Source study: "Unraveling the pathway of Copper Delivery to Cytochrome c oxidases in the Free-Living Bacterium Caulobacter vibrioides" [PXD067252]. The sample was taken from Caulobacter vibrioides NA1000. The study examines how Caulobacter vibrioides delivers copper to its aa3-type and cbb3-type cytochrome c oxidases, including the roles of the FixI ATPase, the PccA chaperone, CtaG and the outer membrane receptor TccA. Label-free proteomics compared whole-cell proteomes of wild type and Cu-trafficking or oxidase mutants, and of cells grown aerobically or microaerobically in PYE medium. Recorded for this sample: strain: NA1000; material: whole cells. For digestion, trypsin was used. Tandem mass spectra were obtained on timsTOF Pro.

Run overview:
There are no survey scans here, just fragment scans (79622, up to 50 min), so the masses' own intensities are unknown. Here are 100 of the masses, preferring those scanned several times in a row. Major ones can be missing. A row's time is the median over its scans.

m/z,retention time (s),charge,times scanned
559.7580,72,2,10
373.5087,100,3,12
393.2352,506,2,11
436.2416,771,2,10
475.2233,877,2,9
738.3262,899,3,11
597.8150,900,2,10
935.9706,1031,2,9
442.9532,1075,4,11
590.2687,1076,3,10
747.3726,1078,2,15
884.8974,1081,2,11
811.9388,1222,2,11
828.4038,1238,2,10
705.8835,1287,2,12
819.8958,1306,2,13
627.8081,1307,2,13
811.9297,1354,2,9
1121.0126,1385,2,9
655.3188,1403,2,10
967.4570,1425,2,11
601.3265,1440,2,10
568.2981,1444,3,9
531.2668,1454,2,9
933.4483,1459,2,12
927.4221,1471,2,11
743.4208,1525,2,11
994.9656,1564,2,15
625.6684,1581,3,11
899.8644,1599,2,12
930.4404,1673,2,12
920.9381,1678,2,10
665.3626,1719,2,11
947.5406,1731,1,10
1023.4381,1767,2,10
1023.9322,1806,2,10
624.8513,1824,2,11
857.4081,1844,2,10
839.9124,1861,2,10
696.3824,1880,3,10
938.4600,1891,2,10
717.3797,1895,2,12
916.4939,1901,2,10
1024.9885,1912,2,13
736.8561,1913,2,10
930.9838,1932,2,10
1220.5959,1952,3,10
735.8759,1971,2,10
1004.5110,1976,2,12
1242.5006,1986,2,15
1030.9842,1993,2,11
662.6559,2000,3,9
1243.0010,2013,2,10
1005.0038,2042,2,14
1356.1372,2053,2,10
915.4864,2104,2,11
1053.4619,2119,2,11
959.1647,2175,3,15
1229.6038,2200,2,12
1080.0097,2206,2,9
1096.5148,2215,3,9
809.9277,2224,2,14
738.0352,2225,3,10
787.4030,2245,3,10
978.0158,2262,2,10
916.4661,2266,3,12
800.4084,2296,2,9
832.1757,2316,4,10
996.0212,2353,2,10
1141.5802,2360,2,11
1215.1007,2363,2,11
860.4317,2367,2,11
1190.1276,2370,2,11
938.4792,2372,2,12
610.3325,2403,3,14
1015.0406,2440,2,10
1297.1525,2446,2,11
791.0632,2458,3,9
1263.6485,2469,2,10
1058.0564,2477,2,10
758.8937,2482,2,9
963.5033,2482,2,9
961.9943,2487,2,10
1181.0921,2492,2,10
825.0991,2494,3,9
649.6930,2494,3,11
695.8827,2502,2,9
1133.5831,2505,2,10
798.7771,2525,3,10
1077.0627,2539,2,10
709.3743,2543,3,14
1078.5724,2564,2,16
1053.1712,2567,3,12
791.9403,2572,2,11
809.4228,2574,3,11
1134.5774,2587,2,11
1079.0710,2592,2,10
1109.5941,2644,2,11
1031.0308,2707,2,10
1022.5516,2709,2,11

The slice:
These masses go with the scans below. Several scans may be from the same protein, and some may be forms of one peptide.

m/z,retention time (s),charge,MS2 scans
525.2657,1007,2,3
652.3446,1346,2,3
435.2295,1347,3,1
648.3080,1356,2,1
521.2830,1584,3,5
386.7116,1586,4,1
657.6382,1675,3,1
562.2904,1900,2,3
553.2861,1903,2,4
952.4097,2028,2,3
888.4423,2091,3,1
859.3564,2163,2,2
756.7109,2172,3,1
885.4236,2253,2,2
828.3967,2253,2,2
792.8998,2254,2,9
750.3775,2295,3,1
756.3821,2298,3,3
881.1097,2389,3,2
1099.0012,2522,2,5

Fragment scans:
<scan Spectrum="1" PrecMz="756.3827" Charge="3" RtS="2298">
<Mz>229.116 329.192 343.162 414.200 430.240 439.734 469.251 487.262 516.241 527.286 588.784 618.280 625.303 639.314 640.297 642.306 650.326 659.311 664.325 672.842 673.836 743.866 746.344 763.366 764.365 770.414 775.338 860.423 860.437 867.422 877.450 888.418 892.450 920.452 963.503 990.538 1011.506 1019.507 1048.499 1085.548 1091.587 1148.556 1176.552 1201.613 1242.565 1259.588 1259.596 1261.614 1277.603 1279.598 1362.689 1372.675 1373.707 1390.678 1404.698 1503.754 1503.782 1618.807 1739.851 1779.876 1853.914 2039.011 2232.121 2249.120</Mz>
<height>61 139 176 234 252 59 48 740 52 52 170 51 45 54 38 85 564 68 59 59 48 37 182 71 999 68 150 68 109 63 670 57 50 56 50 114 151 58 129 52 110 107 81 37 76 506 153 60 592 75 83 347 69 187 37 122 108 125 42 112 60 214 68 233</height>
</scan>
Labelled peaks:
y3: 329.192
y4: 430.240
y5: 487.262
y6: 650.326
y7: 764.365
y8: 877.450
y9: 990.538
y10: 1091.587
y16: 1853.914
y18: 2039.011
b2: 229.116
b3: 343.162
b4: 414.200
b5: 527.286
b6: 642.306
b7: 770.414
b9: 1048.499
b10: 1176.552
b10 2+: 588.784
b11: 1277.603
b11 2+: 639.314
b12: 1390.678
b13: 1503.782
y5-H2O: 469.251
y7-H2O: 746.344
y8-NH3: 860.423
y11-H2O: 1201.613
y18-NH3 2+: 1011.506
b8-H2O: 867.422
b9-NH3 2+: 516.241
b11-H2O: 1259.588
b12-H2O: 1372.675
b13-NH3 2+: 743.866
a10: 1148.556
a12: 1362.689
Leading candidate: VENALDKDYQTILNYGTPGR
Estimated probability: 99%
Source protein: Vitamin B12 receptor (CCNA_01826, A0A0H3C7I0)

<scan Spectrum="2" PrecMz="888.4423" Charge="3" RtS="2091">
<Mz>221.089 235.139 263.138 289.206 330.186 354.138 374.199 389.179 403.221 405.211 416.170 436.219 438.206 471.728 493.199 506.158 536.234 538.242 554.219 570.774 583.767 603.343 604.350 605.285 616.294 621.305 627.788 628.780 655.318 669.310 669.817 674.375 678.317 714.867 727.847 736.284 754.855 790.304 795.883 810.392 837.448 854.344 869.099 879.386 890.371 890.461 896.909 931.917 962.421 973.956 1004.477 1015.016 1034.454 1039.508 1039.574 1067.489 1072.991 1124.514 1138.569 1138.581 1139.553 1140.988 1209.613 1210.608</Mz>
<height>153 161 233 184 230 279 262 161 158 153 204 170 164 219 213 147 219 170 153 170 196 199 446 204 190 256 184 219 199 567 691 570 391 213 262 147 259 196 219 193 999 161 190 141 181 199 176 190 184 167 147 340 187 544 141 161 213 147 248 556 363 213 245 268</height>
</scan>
Labelled peaks:
y5: 603.343
y6: 674.375
y7: 837.448
y9: 1039.508
y10: 1138.569
y11: 1209.613
b2: 263.138
b10 2+: 570.774
b11 2+: 627.788
b12 2+: 678.317
b13 2+: 727.847
b12-H2O 2+: 669.310
b14-NH3 2+: 754.855
b20-NH3 2+: 1072.991
a2: 235.139
b12-H2O 2+ iso1: 669.817
y11 iso1: 1210.608
Leading candidate: YVGKTYNNEANTVAVSDYATVDLR
Estimated probability: 90%
Source protein: Vitamin B12 receptor (CCNA_01826, A0A0H3C7I0)

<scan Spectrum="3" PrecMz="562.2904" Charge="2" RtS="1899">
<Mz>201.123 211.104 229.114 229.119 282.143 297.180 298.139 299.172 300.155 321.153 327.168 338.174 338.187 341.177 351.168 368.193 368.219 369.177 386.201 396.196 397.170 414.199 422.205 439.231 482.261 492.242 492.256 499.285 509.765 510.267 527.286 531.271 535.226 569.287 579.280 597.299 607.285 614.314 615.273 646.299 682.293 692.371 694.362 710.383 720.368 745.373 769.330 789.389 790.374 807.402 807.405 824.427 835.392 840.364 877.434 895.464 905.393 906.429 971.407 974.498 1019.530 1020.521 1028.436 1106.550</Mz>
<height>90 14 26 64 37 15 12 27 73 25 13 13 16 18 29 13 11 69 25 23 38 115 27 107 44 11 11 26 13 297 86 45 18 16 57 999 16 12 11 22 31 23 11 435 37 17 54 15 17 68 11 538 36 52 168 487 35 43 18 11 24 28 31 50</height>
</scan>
Labelled peaks:
y2: 338.187
y3: 439.231
y4: 510.267
y5: 597.299
y6: 710.383
y7: 824.427
y8: 895.464
b2: 229.119
b3: 300.155
b4: 414.199
b5: 527.286
b6: 614.314
y2-NH3: 321.153
y3-NH3: 422.205
y4-H2O: 492.256
y6-H2O: 692.371
y7-NH3: 807.402
b3-H2O: 282.143
b4-NH3: 397.170
a2: 201.123
a4: 386.201
a5: 499.285
int LAN: 299.172
Leading candidate: DLANLSATYR
Estimated probability: 99%
Source protein: Vitamin B12 receptor (CCNA_01826, A0A0H3C7I0)

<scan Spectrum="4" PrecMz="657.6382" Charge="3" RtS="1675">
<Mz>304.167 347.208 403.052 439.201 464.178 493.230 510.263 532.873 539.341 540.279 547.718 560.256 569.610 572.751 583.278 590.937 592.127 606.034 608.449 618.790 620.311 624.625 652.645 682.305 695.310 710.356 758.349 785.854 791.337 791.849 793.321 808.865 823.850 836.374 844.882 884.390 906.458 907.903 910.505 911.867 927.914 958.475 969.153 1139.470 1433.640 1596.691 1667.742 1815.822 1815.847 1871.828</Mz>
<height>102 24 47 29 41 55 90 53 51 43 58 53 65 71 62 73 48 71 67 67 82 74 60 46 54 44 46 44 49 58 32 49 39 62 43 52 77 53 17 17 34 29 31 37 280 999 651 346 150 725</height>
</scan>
Labelled peaks:
y5: 620.311
y8 2+: 510.263
y12: 1433.640
y13: 1596.691
y14: 1667.742
y15 2+: 907.903
y16: 1871.828
b3: 304.167
y16-NH3 2+: 927.914
int GFAY: 439.201
Leading candidate: VGFAYTDT(-18.01)DRENYNPAR
Estimated probability: 15%
Not ruled out: VGFAYT(-18.01)DTDRENYNPAR (confidence 10%); VGFAYTDTD(-18.01)RENYNPAR (confidence 5%); VGFAYTD(-18.01)TDRENYNPAR (confidence 5%)
The site of the modification is ambiguous.
Source protein: Vitamin B12 receptor (CCNA_01826, A0A0H3C7I0), if the peptide is right

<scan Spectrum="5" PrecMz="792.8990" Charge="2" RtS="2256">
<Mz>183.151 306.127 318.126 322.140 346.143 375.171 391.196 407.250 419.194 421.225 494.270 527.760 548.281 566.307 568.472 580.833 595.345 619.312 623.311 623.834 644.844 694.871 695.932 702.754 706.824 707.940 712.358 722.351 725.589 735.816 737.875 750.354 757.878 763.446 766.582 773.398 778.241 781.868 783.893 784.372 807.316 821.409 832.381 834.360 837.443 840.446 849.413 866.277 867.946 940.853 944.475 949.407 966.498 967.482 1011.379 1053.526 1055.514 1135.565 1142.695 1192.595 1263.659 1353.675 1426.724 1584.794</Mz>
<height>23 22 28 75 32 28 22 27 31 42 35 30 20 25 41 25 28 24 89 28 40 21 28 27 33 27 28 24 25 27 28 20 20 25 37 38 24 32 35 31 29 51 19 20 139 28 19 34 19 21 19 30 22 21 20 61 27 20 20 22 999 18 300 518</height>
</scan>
Labelled peaks:
y4: 494.270
y5: 623.311
y7: 837.443
y8: 966.498
y9: 1053.526
y11: 1263.659
y12: 1426.724
b3: 322.140
b4: 419.194
b6: 619.312
b8: 849.413
b12: 1353.675
b9-H2O: 944.475
a4: 391.196
a8: 821.409
precursor-H2O 2+: 783.893
precursor-NH3 2+: 784.372
precursor: 1584.794
Leading candidate: ASYPISETLEVYGR
Estimated probability: 99%
Source protein: Vitamin B12 receptor (CCNA_01826, A0A0H3C7I0)

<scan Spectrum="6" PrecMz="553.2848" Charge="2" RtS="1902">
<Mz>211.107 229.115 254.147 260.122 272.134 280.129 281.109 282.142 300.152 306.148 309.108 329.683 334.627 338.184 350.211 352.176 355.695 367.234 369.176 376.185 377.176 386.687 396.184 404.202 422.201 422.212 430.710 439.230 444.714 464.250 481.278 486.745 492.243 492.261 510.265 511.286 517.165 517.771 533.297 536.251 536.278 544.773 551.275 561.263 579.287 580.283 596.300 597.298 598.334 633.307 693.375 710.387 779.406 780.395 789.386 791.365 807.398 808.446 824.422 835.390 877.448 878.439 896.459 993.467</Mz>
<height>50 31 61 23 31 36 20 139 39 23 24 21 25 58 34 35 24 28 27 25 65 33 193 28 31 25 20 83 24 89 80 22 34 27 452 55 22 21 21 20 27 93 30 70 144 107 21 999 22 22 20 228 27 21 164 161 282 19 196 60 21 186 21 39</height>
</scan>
Relative to scan 3, the neutral mass is about 18.01 Da lighter. Shared peaks include that scan's y2, y3, y4, y5, y6 and y7. Shifted by that mass: that scan's b2 to 211.107, b3 to 282.142, b4 to 396.184, b6 to 596.300.
Labelled peaks:
y2: 338.184
y3: 439.230
y4: 510.265
y5: 597.298
y6: 710.387
y6 2+: 355.695
y7: 824.422
b2: 211.107
b3: 282.142
b4: 396.184
b6: 596.300
y3-NH3: 422.201
y4-H2O: 492.261
y5-NH3: 580.283
y7-NH3: 807.398
y7-NH3 2+: 404.202
y8-H2O: 877.448
y8-NH3: 878.439
b5-NH3: 492.243
b6-NH3: 579.287
a3: 254.147
precursor-NH3 2+: 544.773
int SAT: 260.122
Leading candidate: D(-18.01)LANLSATYR
Estimated probability: 85%
Source protein: Vitamin B12 receptor (CCNA_01826, A0A0H3C7I0)

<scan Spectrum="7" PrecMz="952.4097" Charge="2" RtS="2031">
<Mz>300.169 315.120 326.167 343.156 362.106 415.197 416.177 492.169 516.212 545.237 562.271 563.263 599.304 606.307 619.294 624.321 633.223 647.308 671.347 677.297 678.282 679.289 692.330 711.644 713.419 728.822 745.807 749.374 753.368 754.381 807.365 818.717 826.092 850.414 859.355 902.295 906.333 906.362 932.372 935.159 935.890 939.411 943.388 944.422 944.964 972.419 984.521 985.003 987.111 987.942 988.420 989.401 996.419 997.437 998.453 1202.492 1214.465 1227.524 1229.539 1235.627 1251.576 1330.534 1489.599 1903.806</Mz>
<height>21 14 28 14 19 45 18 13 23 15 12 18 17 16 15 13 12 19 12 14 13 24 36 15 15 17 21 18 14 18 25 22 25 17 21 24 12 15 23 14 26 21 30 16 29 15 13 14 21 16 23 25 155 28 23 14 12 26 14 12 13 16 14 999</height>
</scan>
Labelled peaks:
y6: 692.330
y7: 807.365
y11: 1227.524
y13: 1489.599
b3: 300.169
b4: 415.197
b5: 562.271
b6: 677.297
b9: 996.419
b5-NH3: 545.237
precursor-H2O 2+: 943.388
Leading candidate: GKNDFDGFN(+0.98)TDSPEFGR
Estimated probability: 65%
Source protein: Vitamin B12 receptor (CCNA_01826, A0A0H3C7I0), if the peptide is right

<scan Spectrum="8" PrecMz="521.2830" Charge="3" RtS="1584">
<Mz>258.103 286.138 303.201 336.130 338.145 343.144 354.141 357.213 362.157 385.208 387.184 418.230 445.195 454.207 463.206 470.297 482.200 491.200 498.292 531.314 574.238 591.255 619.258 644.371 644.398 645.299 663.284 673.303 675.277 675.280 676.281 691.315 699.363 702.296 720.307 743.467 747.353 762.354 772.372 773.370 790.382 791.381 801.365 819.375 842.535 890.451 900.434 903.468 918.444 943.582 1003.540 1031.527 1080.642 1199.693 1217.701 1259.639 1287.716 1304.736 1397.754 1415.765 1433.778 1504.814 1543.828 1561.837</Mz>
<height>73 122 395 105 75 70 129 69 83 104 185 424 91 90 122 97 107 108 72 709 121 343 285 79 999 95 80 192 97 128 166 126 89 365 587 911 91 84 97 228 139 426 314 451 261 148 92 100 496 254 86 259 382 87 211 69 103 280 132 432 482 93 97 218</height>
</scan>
Labelled peaks:
y3: 303.201
y4: 418.230
y5: 531.314
y6: 644.398
y7: 743.467
y8: 842.535
y9: 943.582
y10: 1080.642
y11: 1217.701
y12: 1304.736
y13: 1433.778
y14: 1504.814
b5: 482.200
b6: 619.258
b7: 720.307
b8: 819.375
b9: 918.444
b10: 1031.527
b12: 1259.639
y11-H2O: 1199.693
y12-NH3: 1287.716
y13-H2O: 1415.765
b7-H2O: 702.296
b8-H2O: 801.365
b9-H2O: 900.434
b14-H2O 2+: 699.363
a5: 454.207
a8: 791.381
a9: 890.451
precursor: 1561.837
int IDG: 286.138
int ESH-H2O: 336.130
int ESH: 354.141
int SHH: 362.157
int IDGV: 385.208
int SHHT: 463.206
int ESHH: 491.200
Leading candidate: GAESHHTVVLIDGVK
Estimated probability: 99%
Source protein: Vitamin B12 receptor (CCNA_01826, A0A0H3C7I0)

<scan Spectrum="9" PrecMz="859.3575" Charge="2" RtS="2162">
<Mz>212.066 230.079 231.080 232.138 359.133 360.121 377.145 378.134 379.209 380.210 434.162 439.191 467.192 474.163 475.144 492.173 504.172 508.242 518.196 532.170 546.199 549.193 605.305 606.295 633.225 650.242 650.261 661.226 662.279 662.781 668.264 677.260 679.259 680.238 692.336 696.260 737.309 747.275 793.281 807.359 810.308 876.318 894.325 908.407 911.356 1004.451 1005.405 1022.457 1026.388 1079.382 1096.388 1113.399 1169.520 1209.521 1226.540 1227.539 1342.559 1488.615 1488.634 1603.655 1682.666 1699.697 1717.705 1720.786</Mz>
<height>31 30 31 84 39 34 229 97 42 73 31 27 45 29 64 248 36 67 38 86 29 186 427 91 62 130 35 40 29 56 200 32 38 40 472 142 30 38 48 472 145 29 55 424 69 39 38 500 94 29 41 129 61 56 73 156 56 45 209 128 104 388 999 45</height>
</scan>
Labelled peaks:
y2: 232.138
y3: 379.209
y4: 508.242
y5: 605.305
y6: 692.336
y7: 807.359
y8: 908.407
y9: 1022.457
y10: 1169.520
y11: 1226.540
y13: 1488.634
y14: 1603.655
b2: 230.079
b3: 377.145
b4: 492.173
b5: 549.193
b6: 696.260
b7: 810.308
b8: 911.356
b9: 1026.388
b10: 1113.399
y9-H2O: 1004.451
y11-NH3: 1209.521
y12-H2O 2+: 662.279
y12-NH3 2+: 662.781
b2-H2O: 212.066
b3-H2O: 359.133
b3-NH3: 360.121
b4-H2O: 474.163
b4-NH3: 475.144
b5-NH3: 532.170
b7-NH3: 793.281
b8-NH3: 894.325
b10-NH3: 1096.388
a6: 668.264
precursor: 1717.705
int FDGF: 467.192
Leading candidate: NDFDGFNTDSPEFGR
Estimated probability: 99%
Source protein: Vitamin B12 receptor (CCNA_01826, A0A0H3C7I0)

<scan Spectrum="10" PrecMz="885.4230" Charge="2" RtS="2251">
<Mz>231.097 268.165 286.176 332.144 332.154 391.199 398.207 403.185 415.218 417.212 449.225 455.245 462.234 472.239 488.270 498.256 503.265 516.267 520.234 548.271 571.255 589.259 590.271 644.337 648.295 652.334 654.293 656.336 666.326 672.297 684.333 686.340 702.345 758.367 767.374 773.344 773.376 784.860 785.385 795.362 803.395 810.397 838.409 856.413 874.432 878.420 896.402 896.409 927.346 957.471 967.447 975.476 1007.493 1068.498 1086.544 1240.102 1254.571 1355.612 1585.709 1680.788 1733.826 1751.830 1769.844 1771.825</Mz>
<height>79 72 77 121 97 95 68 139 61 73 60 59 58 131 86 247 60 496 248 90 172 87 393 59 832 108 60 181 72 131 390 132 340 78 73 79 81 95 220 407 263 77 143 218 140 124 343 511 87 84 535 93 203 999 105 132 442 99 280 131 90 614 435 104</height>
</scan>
Labelled peaks:
y4: 520.234
y6: 648.295
y7: 795.362
y8: 896.409
y9: 967.447
y10: 1068.498
y11: 1254.571
y12: 1355.612
y14: 1585.709
b3: 286.176
b4: 415.218
b5: 516.267
b6: 702.345
b7: 803.395
b8: 874.432
b9: 975.476
y15-H2O: 1680.788
b3-H2O: 268.165
b5-H2O: 498.256
b6-H2O: 684.333
b7-H2O: 785.385
b8-H2O: 856.413
b9-H2O: 957.471
a5: 488.270
int TE: 231.097
int TET: 332.144
Leading candidate: AITETWTATFGAESER
Estimated probability: 99%
Source protein: Vitamin B12 receptor (CCNA_01826, A0A0H3C7I0)

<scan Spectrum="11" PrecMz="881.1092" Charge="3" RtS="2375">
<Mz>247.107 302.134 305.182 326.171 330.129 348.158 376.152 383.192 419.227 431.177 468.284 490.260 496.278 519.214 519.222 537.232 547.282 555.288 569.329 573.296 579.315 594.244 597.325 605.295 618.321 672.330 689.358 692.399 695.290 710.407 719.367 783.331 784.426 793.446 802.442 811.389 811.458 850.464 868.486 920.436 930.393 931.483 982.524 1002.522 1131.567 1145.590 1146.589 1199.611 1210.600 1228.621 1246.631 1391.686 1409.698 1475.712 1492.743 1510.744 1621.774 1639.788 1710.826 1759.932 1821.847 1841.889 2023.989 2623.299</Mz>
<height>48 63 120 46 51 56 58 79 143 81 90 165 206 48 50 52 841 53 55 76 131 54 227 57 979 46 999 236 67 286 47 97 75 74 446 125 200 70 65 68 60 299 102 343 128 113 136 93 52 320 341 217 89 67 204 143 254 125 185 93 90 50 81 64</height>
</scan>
Labelled peaks:
y3: 305.182
y4: 419.227
y5: 490.260
y6: 547.282
y7: 618.321
y8: 689.358
y9: 802.442
y10: 931.483
y11: 1002.522
y12: 1131.567
b3: 326.171
b4: 383.192
b5: 496.278
b6: 597.325
b7: 710.407
b8: 811.458
b9: 868.486
b10: 982.524
b11: 1145.590
b12: 1246.631
b13: 1409.698
b14: 1510.744
b15: 1639.788
b16: 1710.826
b19: 2023.989
y8-NH3: 672.330
y9-H2O: 784.426
b6-H2O: 579.315
b7-H2O: 692.399
b8-H2O: 793.446
b9-H2O: 850.464
b12-H2O: 1228.621
b13-H2O: 1391.686
b14-H2O: 1492.743
b15-H2O: 1621.774
b17-H2O: 1821.847
a5: 468.284
a6: 569.329
int TEA: 302.134
int EAE: 330.129
int TEAE: 431.177
b11 iso1: 1146.589
Leading candidate: PVEGLTITGNYTYTEAELAAGANTGK
Estimated probability: 99%
Source protein: Vitamin B12 receptor (CCNA_01826, A0A0H3C7I0)

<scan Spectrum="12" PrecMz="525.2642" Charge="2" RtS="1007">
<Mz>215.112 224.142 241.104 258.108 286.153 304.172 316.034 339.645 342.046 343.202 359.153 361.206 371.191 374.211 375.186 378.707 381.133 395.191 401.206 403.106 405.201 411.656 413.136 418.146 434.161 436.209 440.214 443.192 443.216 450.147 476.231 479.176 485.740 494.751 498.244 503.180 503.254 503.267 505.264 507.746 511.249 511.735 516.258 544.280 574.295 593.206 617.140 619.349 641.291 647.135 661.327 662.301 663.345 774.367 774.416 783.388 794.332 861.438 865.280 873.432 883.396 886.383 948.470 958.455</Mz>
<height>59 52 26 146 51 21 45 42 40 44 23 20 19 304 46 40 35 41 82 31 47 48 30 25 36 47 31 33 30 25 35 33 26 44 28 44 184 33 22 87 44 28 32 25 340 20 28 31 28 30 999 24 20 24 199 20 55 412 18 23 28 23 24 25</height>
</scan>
Labelled peaks:
y4: 374.211
y5: 503.254
y6: 574.295
y7: 661.327
y8: 774.416
y9: 861.438
y10: 948.470
b5: 476.231
y3-NH3: 286.153
y8-H2O 2+: 378.707
b3-H2O: 258.108
b4-H2O: 371.191
precursor-H2O 2+: 516.258
int SAEA: 359.153
int SSLS: 375.186
Leading candidate: TSSLSAEAGAR
Estimated probability: 99%
Source protein: Vitamin B12 receptor (CCNA_01826, A0A0H3C7I0)

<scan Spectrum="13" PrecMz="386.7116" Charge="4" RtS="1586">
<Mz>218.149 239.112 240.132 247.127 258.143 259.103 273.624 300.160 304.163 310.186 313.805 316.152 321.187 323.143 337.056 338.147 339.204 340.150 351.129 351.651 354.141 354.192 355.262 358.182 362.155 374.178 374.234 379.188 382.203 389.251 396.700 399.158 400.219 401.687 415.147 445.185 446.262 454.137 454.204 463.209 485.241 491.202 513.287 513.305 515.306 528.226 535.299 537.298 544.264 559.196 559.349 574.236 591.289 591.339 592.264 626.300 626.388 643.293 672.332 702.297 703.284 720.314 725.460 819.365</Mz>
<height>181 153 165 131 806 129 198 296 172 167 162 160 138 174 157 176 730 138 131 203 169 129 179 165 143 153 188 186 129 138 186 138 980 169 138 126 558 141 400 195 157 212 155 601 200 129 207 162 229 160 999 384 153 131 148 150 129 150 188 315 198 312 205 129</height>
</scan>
Labelled peaks:
y4: 400.219
y5: 513.305
y6: 626.388
y7: 725.460
b7: 720.314
b8: 819.365
b11 3+: 382.203
y11-H2O 2+: 591.339
b7-H2O: 702.297
b7-H2O 2+: 351.651
int ESH: 354.141
int SHH: 362.155
int SHHT: 463.209
int ESHH: 491.202
Leading candidate: GAESHHTVVLID(-18.01)GVK
Estimated probability: 35%
Source protein: Vitamin B12 receptor (CCNA_01826, A0A0H3C7I0), if the peptide is right

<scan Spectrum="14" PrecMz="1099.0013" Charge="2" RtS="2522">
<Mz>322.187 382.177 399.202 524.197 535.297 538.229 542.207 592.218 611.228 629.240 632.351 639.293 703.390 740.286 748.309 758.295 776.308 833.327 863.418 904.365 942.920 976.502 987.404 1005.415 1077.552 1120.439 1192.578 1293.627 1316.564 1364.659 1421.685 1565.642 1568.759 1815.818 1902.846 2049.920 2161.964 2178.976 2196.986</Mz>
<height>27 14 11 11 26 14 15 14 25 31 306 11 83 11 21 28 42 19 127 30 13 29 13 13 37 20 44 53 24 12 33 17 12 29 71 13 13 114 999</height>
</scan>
Labelled peaks:
y2: 322.187
y5: 535.297
y6: 632.351
y7: 703.390
y8: 863.418
y9: 976.502
y10: 1077.552
y11: 1192.578
y12: 1293.627
y13: 1364.659
y14: 1421.685
y15: 1568.759
y17: 1815.818
y18: 1902.846
y19: 2049.920
b3: 382.177
b4: 542.207
b5: 629.240
b6: 776.308
b7: 833.327
b8: 904.365
b9: 1005.415
b10: 1120.439
b14: 1565.642
y18-H2O 2+: 942.920
b4-H2O: 524.197
b5-H2O: 611.228
b6-H2O: 758.295
b9-H2O: 987.404
b12-H2O: 1316.564
a6: 748.309
precursor: 2196.986
Leading candidate: FFSC(+57.02)SFGATDTIC(+57.02)APGGVFR
Estimated probability: 99%
Source protein: Vitamin B12 receptor (CCNA_01826, A0A0H3C7I0)

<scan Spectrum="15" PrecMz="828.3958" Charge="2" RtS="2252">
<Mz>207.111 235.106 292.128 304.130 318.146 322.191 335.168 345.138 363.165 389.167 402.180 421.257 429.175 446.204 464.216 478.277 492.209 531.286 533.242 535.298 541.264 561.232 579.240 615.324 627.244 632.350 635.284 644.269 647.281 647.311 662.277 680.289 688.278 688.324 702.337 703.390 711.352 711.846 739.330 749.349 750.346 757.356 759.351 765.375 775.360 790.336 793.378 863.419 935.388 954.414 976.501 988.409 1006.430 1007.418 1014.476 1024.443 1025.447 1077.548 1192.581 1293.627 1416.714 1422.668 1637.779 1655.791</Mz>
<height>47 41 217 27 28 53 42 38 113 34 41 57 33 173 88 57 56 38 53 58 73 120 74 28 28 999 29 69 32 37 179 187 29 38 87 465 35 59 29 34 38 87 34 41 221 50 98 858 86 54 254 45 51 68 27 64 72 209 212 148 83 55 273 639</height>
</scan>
Against scan 14, this peptide measures about 541.21 Da lighter. Shared peaks include that scan's y5, y6, y7, y8, y9, y10, y11 and y12. Shifted by that mass: scan 14's b9 to 464.216 (b5 here), b10 to 579.240 (b6 here), b14 to 1024.443 (b10 here).
Labelled peaks:
y2: 322.191
y3: 421.257
y4: 478.277
y5: 535.298
y6: 632.350
y7: 703.390
y8: 863.419
y9: 976.501
y10: 1077.548
y11: 1192.581
y12: 1293.627
y12 2+: 647.311
y14 2+: 711.352
b2: 235.106
b3: 292.128
b4: 363.165
b5: 464.216
b6: 579.240
b7: 680.289
b8: 793.378
b10: 1024.443
y6-NH3: 615.324
y14-H2O 2+: 702.337
b5-H2O: 446.204
b6-H2O: 561.232
b7-H2O: 662.277
b8-H2O: 775.360
b9-H2O: 935.388
b10-H2O: 1006.430
a2: 207.111
a8: 765.375
precursor: 1655.791
int GATD: 345.138
int ATDT: 389.167
b10 iso1: 1025.447
Leading candidate: SFGATDTIC(+57.02)APGGVFR
Estimated probability: 99%
Source protein: Vitamin B12 receptor (CCNA_01826, A0A0H3C7I0)

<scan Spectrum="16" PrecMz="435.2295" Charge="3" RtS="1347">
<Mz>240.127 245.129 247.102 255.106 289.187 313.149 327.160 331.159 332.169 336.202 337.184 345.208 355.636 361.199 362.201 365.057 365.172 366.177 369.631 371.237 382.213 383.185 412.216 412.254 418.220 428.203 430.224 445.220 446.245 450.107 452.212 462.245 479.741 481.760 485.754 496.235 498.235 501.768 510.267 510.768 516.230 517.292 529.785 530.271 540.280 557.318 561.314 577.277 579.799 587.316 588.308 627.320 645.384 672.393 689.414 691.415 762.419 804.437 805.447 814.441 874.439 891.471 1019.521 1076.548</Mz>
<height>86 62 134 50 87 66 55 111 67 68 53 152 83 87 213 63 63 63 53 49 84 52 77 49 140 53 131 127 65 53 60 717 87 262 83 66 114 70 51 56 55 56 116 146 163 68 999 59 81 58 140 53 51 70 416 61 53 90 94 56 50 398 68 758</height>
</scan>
Labelled peaks:
y2: 361.199
y3: 462.245
y4: 561.314
y5: 689.414
y5 2+: 345.208
y6: 804.437
y7: 891.471
y8 2+: 481.760
y9: 1019.521
y9 2+: 510.267
y10: 1076.548
y11 2+: 588.308
y3-NH3: 445.220
y5-H2O 2+: 336.202
y7-NH3: 874.439
y10-NH3 2+: 530.271
y11-NH3 2+: 579.799
int SDK-H2O: 313.149
int SDK: 331.159
y9 2+ iso1: 510.768
Leading candidate: GAVGGASDKVTWR
Estimated probability: 99%
Source protein: Vitamin B12 receptor (CCNA_01826, A0A0H3C7I0)

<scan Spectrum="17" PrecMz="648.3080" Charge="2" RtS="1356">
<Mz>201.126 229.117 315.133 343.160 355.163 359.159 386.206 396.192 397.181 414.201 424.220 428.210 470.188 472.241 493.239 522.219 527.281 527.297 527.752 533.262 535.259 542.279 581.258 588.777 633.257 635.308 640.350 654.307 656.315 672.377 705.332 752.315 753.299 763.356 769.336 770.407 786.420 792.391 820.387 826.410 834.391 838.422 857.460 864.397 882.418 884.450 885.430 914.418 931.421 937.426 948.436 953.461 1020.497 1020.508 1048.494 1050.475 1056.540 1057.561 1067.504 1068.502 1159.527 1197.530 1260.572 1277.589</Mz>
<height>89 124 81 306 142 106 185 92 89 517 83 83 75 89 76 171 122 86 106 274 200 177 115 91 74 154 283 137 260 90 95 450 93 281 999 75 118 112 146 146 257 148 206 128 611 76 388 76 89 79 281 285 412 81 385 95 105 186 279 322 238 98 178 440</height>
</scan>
Relative to scan 1, the neutral mass is about 971.52 Da lighter. Recurring here: that scan's b2, b3, b4, b5, b7, b9 and b10 2+. Moved by the same mass: scan 1's y18 to 1067.504 (y9 here).
Labelled peaks:
y5: 654.307
y6: 769.336
y7: 882.418
y8: 953.461
y9: 1067.504
b2: 229.117
b3: 343.160
b4: 414.201
b5: 527.281
b7: 770.407
b8: 885.430
b9: 1048.494
b10 2+: 588.777
y6-NH3: 752.315
y7-H2O: 864.397
y9-NH3: 1050.475
b4-H2O: 396.192
b10-NH3: 1159.527
a2: 201.126
a4: 386.206
a9: 1020.497
int LDKD: 472.241
int DKDY: 522.219
y9 iso1: 1068.502
Leading candidate: VENALDKDYQT
Estimated probability: 99%
Source protein: Vitamin B12 receptor (CCNA_01826, A0A0H3C7I0)

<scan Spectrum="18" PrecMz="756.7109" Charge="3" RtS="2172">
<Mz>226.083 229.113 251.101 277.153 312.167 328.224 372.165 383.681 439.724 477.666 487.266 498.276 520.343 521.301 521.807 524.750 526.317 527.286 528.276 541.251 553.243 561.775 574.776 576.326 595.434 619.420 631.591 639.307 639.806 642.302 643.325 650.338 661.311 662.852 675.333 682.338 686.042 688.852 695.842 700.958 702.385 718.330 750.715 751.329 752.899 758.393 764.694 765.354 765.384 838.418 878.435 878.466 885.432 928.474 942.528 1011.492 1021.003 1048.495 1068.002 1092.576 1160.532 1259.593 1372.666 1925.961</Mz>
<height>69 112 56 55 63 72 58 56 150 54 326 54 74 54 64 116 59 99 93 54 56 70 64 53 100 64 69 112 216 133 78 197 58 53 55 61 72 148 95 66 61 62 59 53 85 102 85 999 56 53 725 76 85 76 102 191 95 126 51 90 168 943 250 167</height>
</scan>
Relative to scan 1, the neutral mass is about 0.98 Da heavier. Recurring here: that scan's b5, b6, b9, b11 2+, y5 and y6. Moved by the same mass: that scan's y7 to 765.354, y8 to 878.435, y10 to 1092.576.
Labelled peaks:
y5: 487.266
y6: 650.338
y7: 765.354
y8: 878.435
y8 2+: 439.724
y10: 1092.576
y17: 1925.961
b5: 527.286
b6: 642.302
b8: 885.432
b9: 1048.495
b9 2+: 524.750
b11 2+: 639.307
b12 2+: 695.842
y3-NH3: 312.167
y18-H2O 2+: 1011.492
b11-H2O: 1259.593
b12-H2O: 1372.666
precursor-H2O 3+: 750.715
int TIL: 328.224
Leading candidate: VENALDKDYQTILN(+0.98)YGTPGR
Estimated probability: 99%
Source protein: Vitamin B12 receptor (CCNA_01826, A0A0H3C7I0)

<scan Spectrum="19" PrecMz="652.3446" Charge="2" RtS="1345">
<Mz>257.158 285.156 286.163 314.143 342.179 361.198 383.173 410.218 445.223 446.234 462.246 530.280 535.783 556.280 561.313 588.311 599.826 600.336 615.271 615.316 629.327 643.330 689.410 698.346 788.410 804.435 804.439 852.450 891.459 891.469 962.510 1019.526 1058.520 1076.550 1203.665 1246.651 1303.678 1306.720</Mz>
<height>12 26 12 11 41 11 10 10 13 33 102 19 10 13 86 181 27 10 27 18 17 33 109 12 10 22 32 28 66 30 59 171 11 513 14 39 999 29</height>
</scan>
The same neutral mass as scan 16, at another charge and at about the same time. Recurring here: that scan's y3, y4, y5, y6, y7, y9, y10 and y11 2+.
Labelled peaks:
y2: 361.198
y3: 462.246
y4: 561.313
y5: 689.410
y6: 804.435
y7: 891.469
y7 2+: 446.234
y8: 962.510
y9: 1019.526
y10: 1076.550
y11 2+: 588.311
y12: 1246.651
b4: 285.156
b5: 342.179
b8: 615.271
y3-NH3: 445.223
y12-NH3 2+: 615.316
b12-H2O 2+: 556.280
precursor-H2O 2+: 643.330
precursor: 1303.678
Leading candidate: GAVGGASDKVTWR
Estimated probability: 99%
Source protein: Vitamin B12 receptor (CCNA_01826, A0A0H3C7I0)

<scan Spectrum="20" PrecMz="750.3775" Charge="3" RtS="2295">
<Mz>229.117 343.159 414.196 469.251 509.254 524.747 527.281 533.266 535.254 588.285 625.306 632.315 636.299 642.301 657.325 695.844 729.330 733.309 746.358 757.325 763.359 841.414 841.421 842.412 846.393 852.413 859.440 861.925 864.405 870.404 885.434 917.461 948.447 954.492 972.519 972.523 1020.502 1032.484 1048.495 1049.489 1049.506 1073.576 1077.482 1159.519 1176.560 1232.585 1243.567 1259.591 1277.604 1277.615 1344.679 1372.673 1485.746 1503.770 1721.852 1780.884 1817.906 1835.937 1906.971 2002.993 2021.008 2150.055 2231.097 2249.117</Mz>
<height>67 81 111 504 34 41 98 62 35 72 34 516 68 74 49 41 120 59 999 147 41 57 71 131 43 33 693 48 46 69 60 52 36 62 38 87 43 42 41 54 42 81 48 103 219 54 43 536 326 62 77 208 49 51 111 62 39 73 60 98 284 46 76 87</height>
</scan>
Compared with scan 1, the neutral mass is about 18.02 Da lighter. Recurring here: scan 1's b3, b4, b5, b6, b9, b10, b11 and b13. Moved by the same mass: that scan's y5 to 469.251, y6 to 632.315, y7 to 746.358, y8 to 859.440, y9 to 972.523.
Labelled peaks:
y5: 469.251
y6: 632.315
y7: 746.358
y8: 859.440
y9: 972.523
y10: 1073.576
y15 2+: 861.925
y16: 1835.937
y17: 1906.971
y18: 2021.008
y19: 2150.055
b2: 229.117
b3: 343.159
b4: 414.196
b5: 527.281
b6: 642.301
b8: 885.434
b9: 1048.495
b9 2+: 524.747
b10: 1176.560
b11: 1277.604
b12 2+: 695.844
b13: 1503.770
b15: 1780.884
y7-NH3: 729.330
y8-H2O: 841.421
y8-NH3: 842.412
y16-H2O: 1817.906
y18-H2O: 2002.993
b10-NH3: 1159.519
b11-H2O: 1259.591
b12-H2O: 1372.673
b13-H2O: 1485.746
a9: 1020.502
precursor: 2249.117
int KDYQ: 535.254
b9 iso1: 1049.489
b9 iso1: 1049.506
Leading candidate: VENALDKDYQTILNYGT(-18.01)PGR
Estimated probability: 80%
Source protein: Vitamin B12 receptor (CCNA_01826, A0A0H3C7I0), if the peptide is right

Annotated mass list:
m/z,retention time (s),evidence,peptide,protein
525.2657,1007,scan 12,TSSLSAEAGAR,Vitamin B12 receptor (A0A0H3C7I0)
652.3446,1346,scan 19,GAVGGASDKVTWR,Vitamin B12 receptor (A0A0H3C7I0)
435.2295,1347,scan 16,GAVGGASDKVTWR,Vitamin B12 receptor (A0A0H3C7I0)
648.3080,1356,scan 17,VENALDKDYQT,Vitamin B12 receptor (A0A0H3C7I0)
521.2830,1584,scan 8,GAESHHTVVLIDGVK,Vitamin B12 receptor (A0A0H3C7I0)
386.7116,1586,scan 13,GAESHHTVVLID(-18.01)GVK (only a guess),"Vitamin B12 receptor (A0A0H3C7I0), if the peptide is right"
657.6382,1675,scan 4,VGFAYTDT(-18.01)DRENYNPAR (only a guess),"Vitamin B12 receptor (A0A0H3C7I0), if the peptide is right"
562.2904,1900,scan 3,DLANLSATYR,Vitamin B12 receptor (A0A0H3C7I0)
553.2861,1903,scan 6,D(-18.01)LANLSATYR,Vitamin B12 receptor (A0A0H3C7I0)
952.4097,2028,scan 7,GKNDFDGFN(+0.98)TDSPEFGR (uncertain),"Vitamin B12 receptor (A0A0H3C7I0), if the peptide is right"
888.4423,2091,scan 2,YVGKTYNNEANTVAVSDYATVDLR,Vitamin B12 receptor (A0A0H3C7I0)
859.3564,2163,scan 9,NDFDGFNTDSPEFGR,Vitamin B12 receptor (A0A0H3C7I0)
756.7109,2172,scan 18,VENALDKDYQTILN(+0.98)YGTPGR,Vitamin B12 receptor (A0A0H3C7I0)
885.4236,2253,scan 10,AITETWTATFGAESER,Vitamin B12 receptor (A0A0H3C7I0)
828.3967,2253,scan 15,SFGATDTIC(+57.02)APGGVFR,Vitamin B12 receptor (A0A0H3C7I0)
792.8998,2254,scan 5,ASYPISETLEVYGR,Vitamin B12 receptor (A0A0H3C7I0)
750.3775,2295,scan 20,VENALDKDYQTILNYGT(-18.01)PGR (uncertain),"Vitamin B12 receptor (A0A0H3C7I0), if the peptide is right"
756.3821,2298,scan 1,VENALDKDYQTILNYGTPGR,Vitamin B12 receptor (A0A0H3C7I0)
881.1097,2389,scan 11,PVEGLTITGNYTYTEAELAAGANTGK,Vitamin B12 receptor (A0A0H3C7I0)
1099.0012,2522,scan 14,FFSC(+57.02)SFGATDTIC(+57.02)APGGVFR,Vitamin B12 receptor (A0A0H3C7I0)

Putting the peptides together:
- Scans 1, 2, 3, 5, 6, 8, 9, 10, 11, 12, 14, 15, 16, 17, 18 and 19: 13 peptides of Vitamin B12 receptor (CCNA_01826, A0A0H3C7I0). These scans cover residues 106-120, 176-186, 193-205, 258-272, 334-349, 486-505, 528-553, 561-570 and 583-640 of its 650 residues. Scans 4, 7, 13 and 20 may belong here too.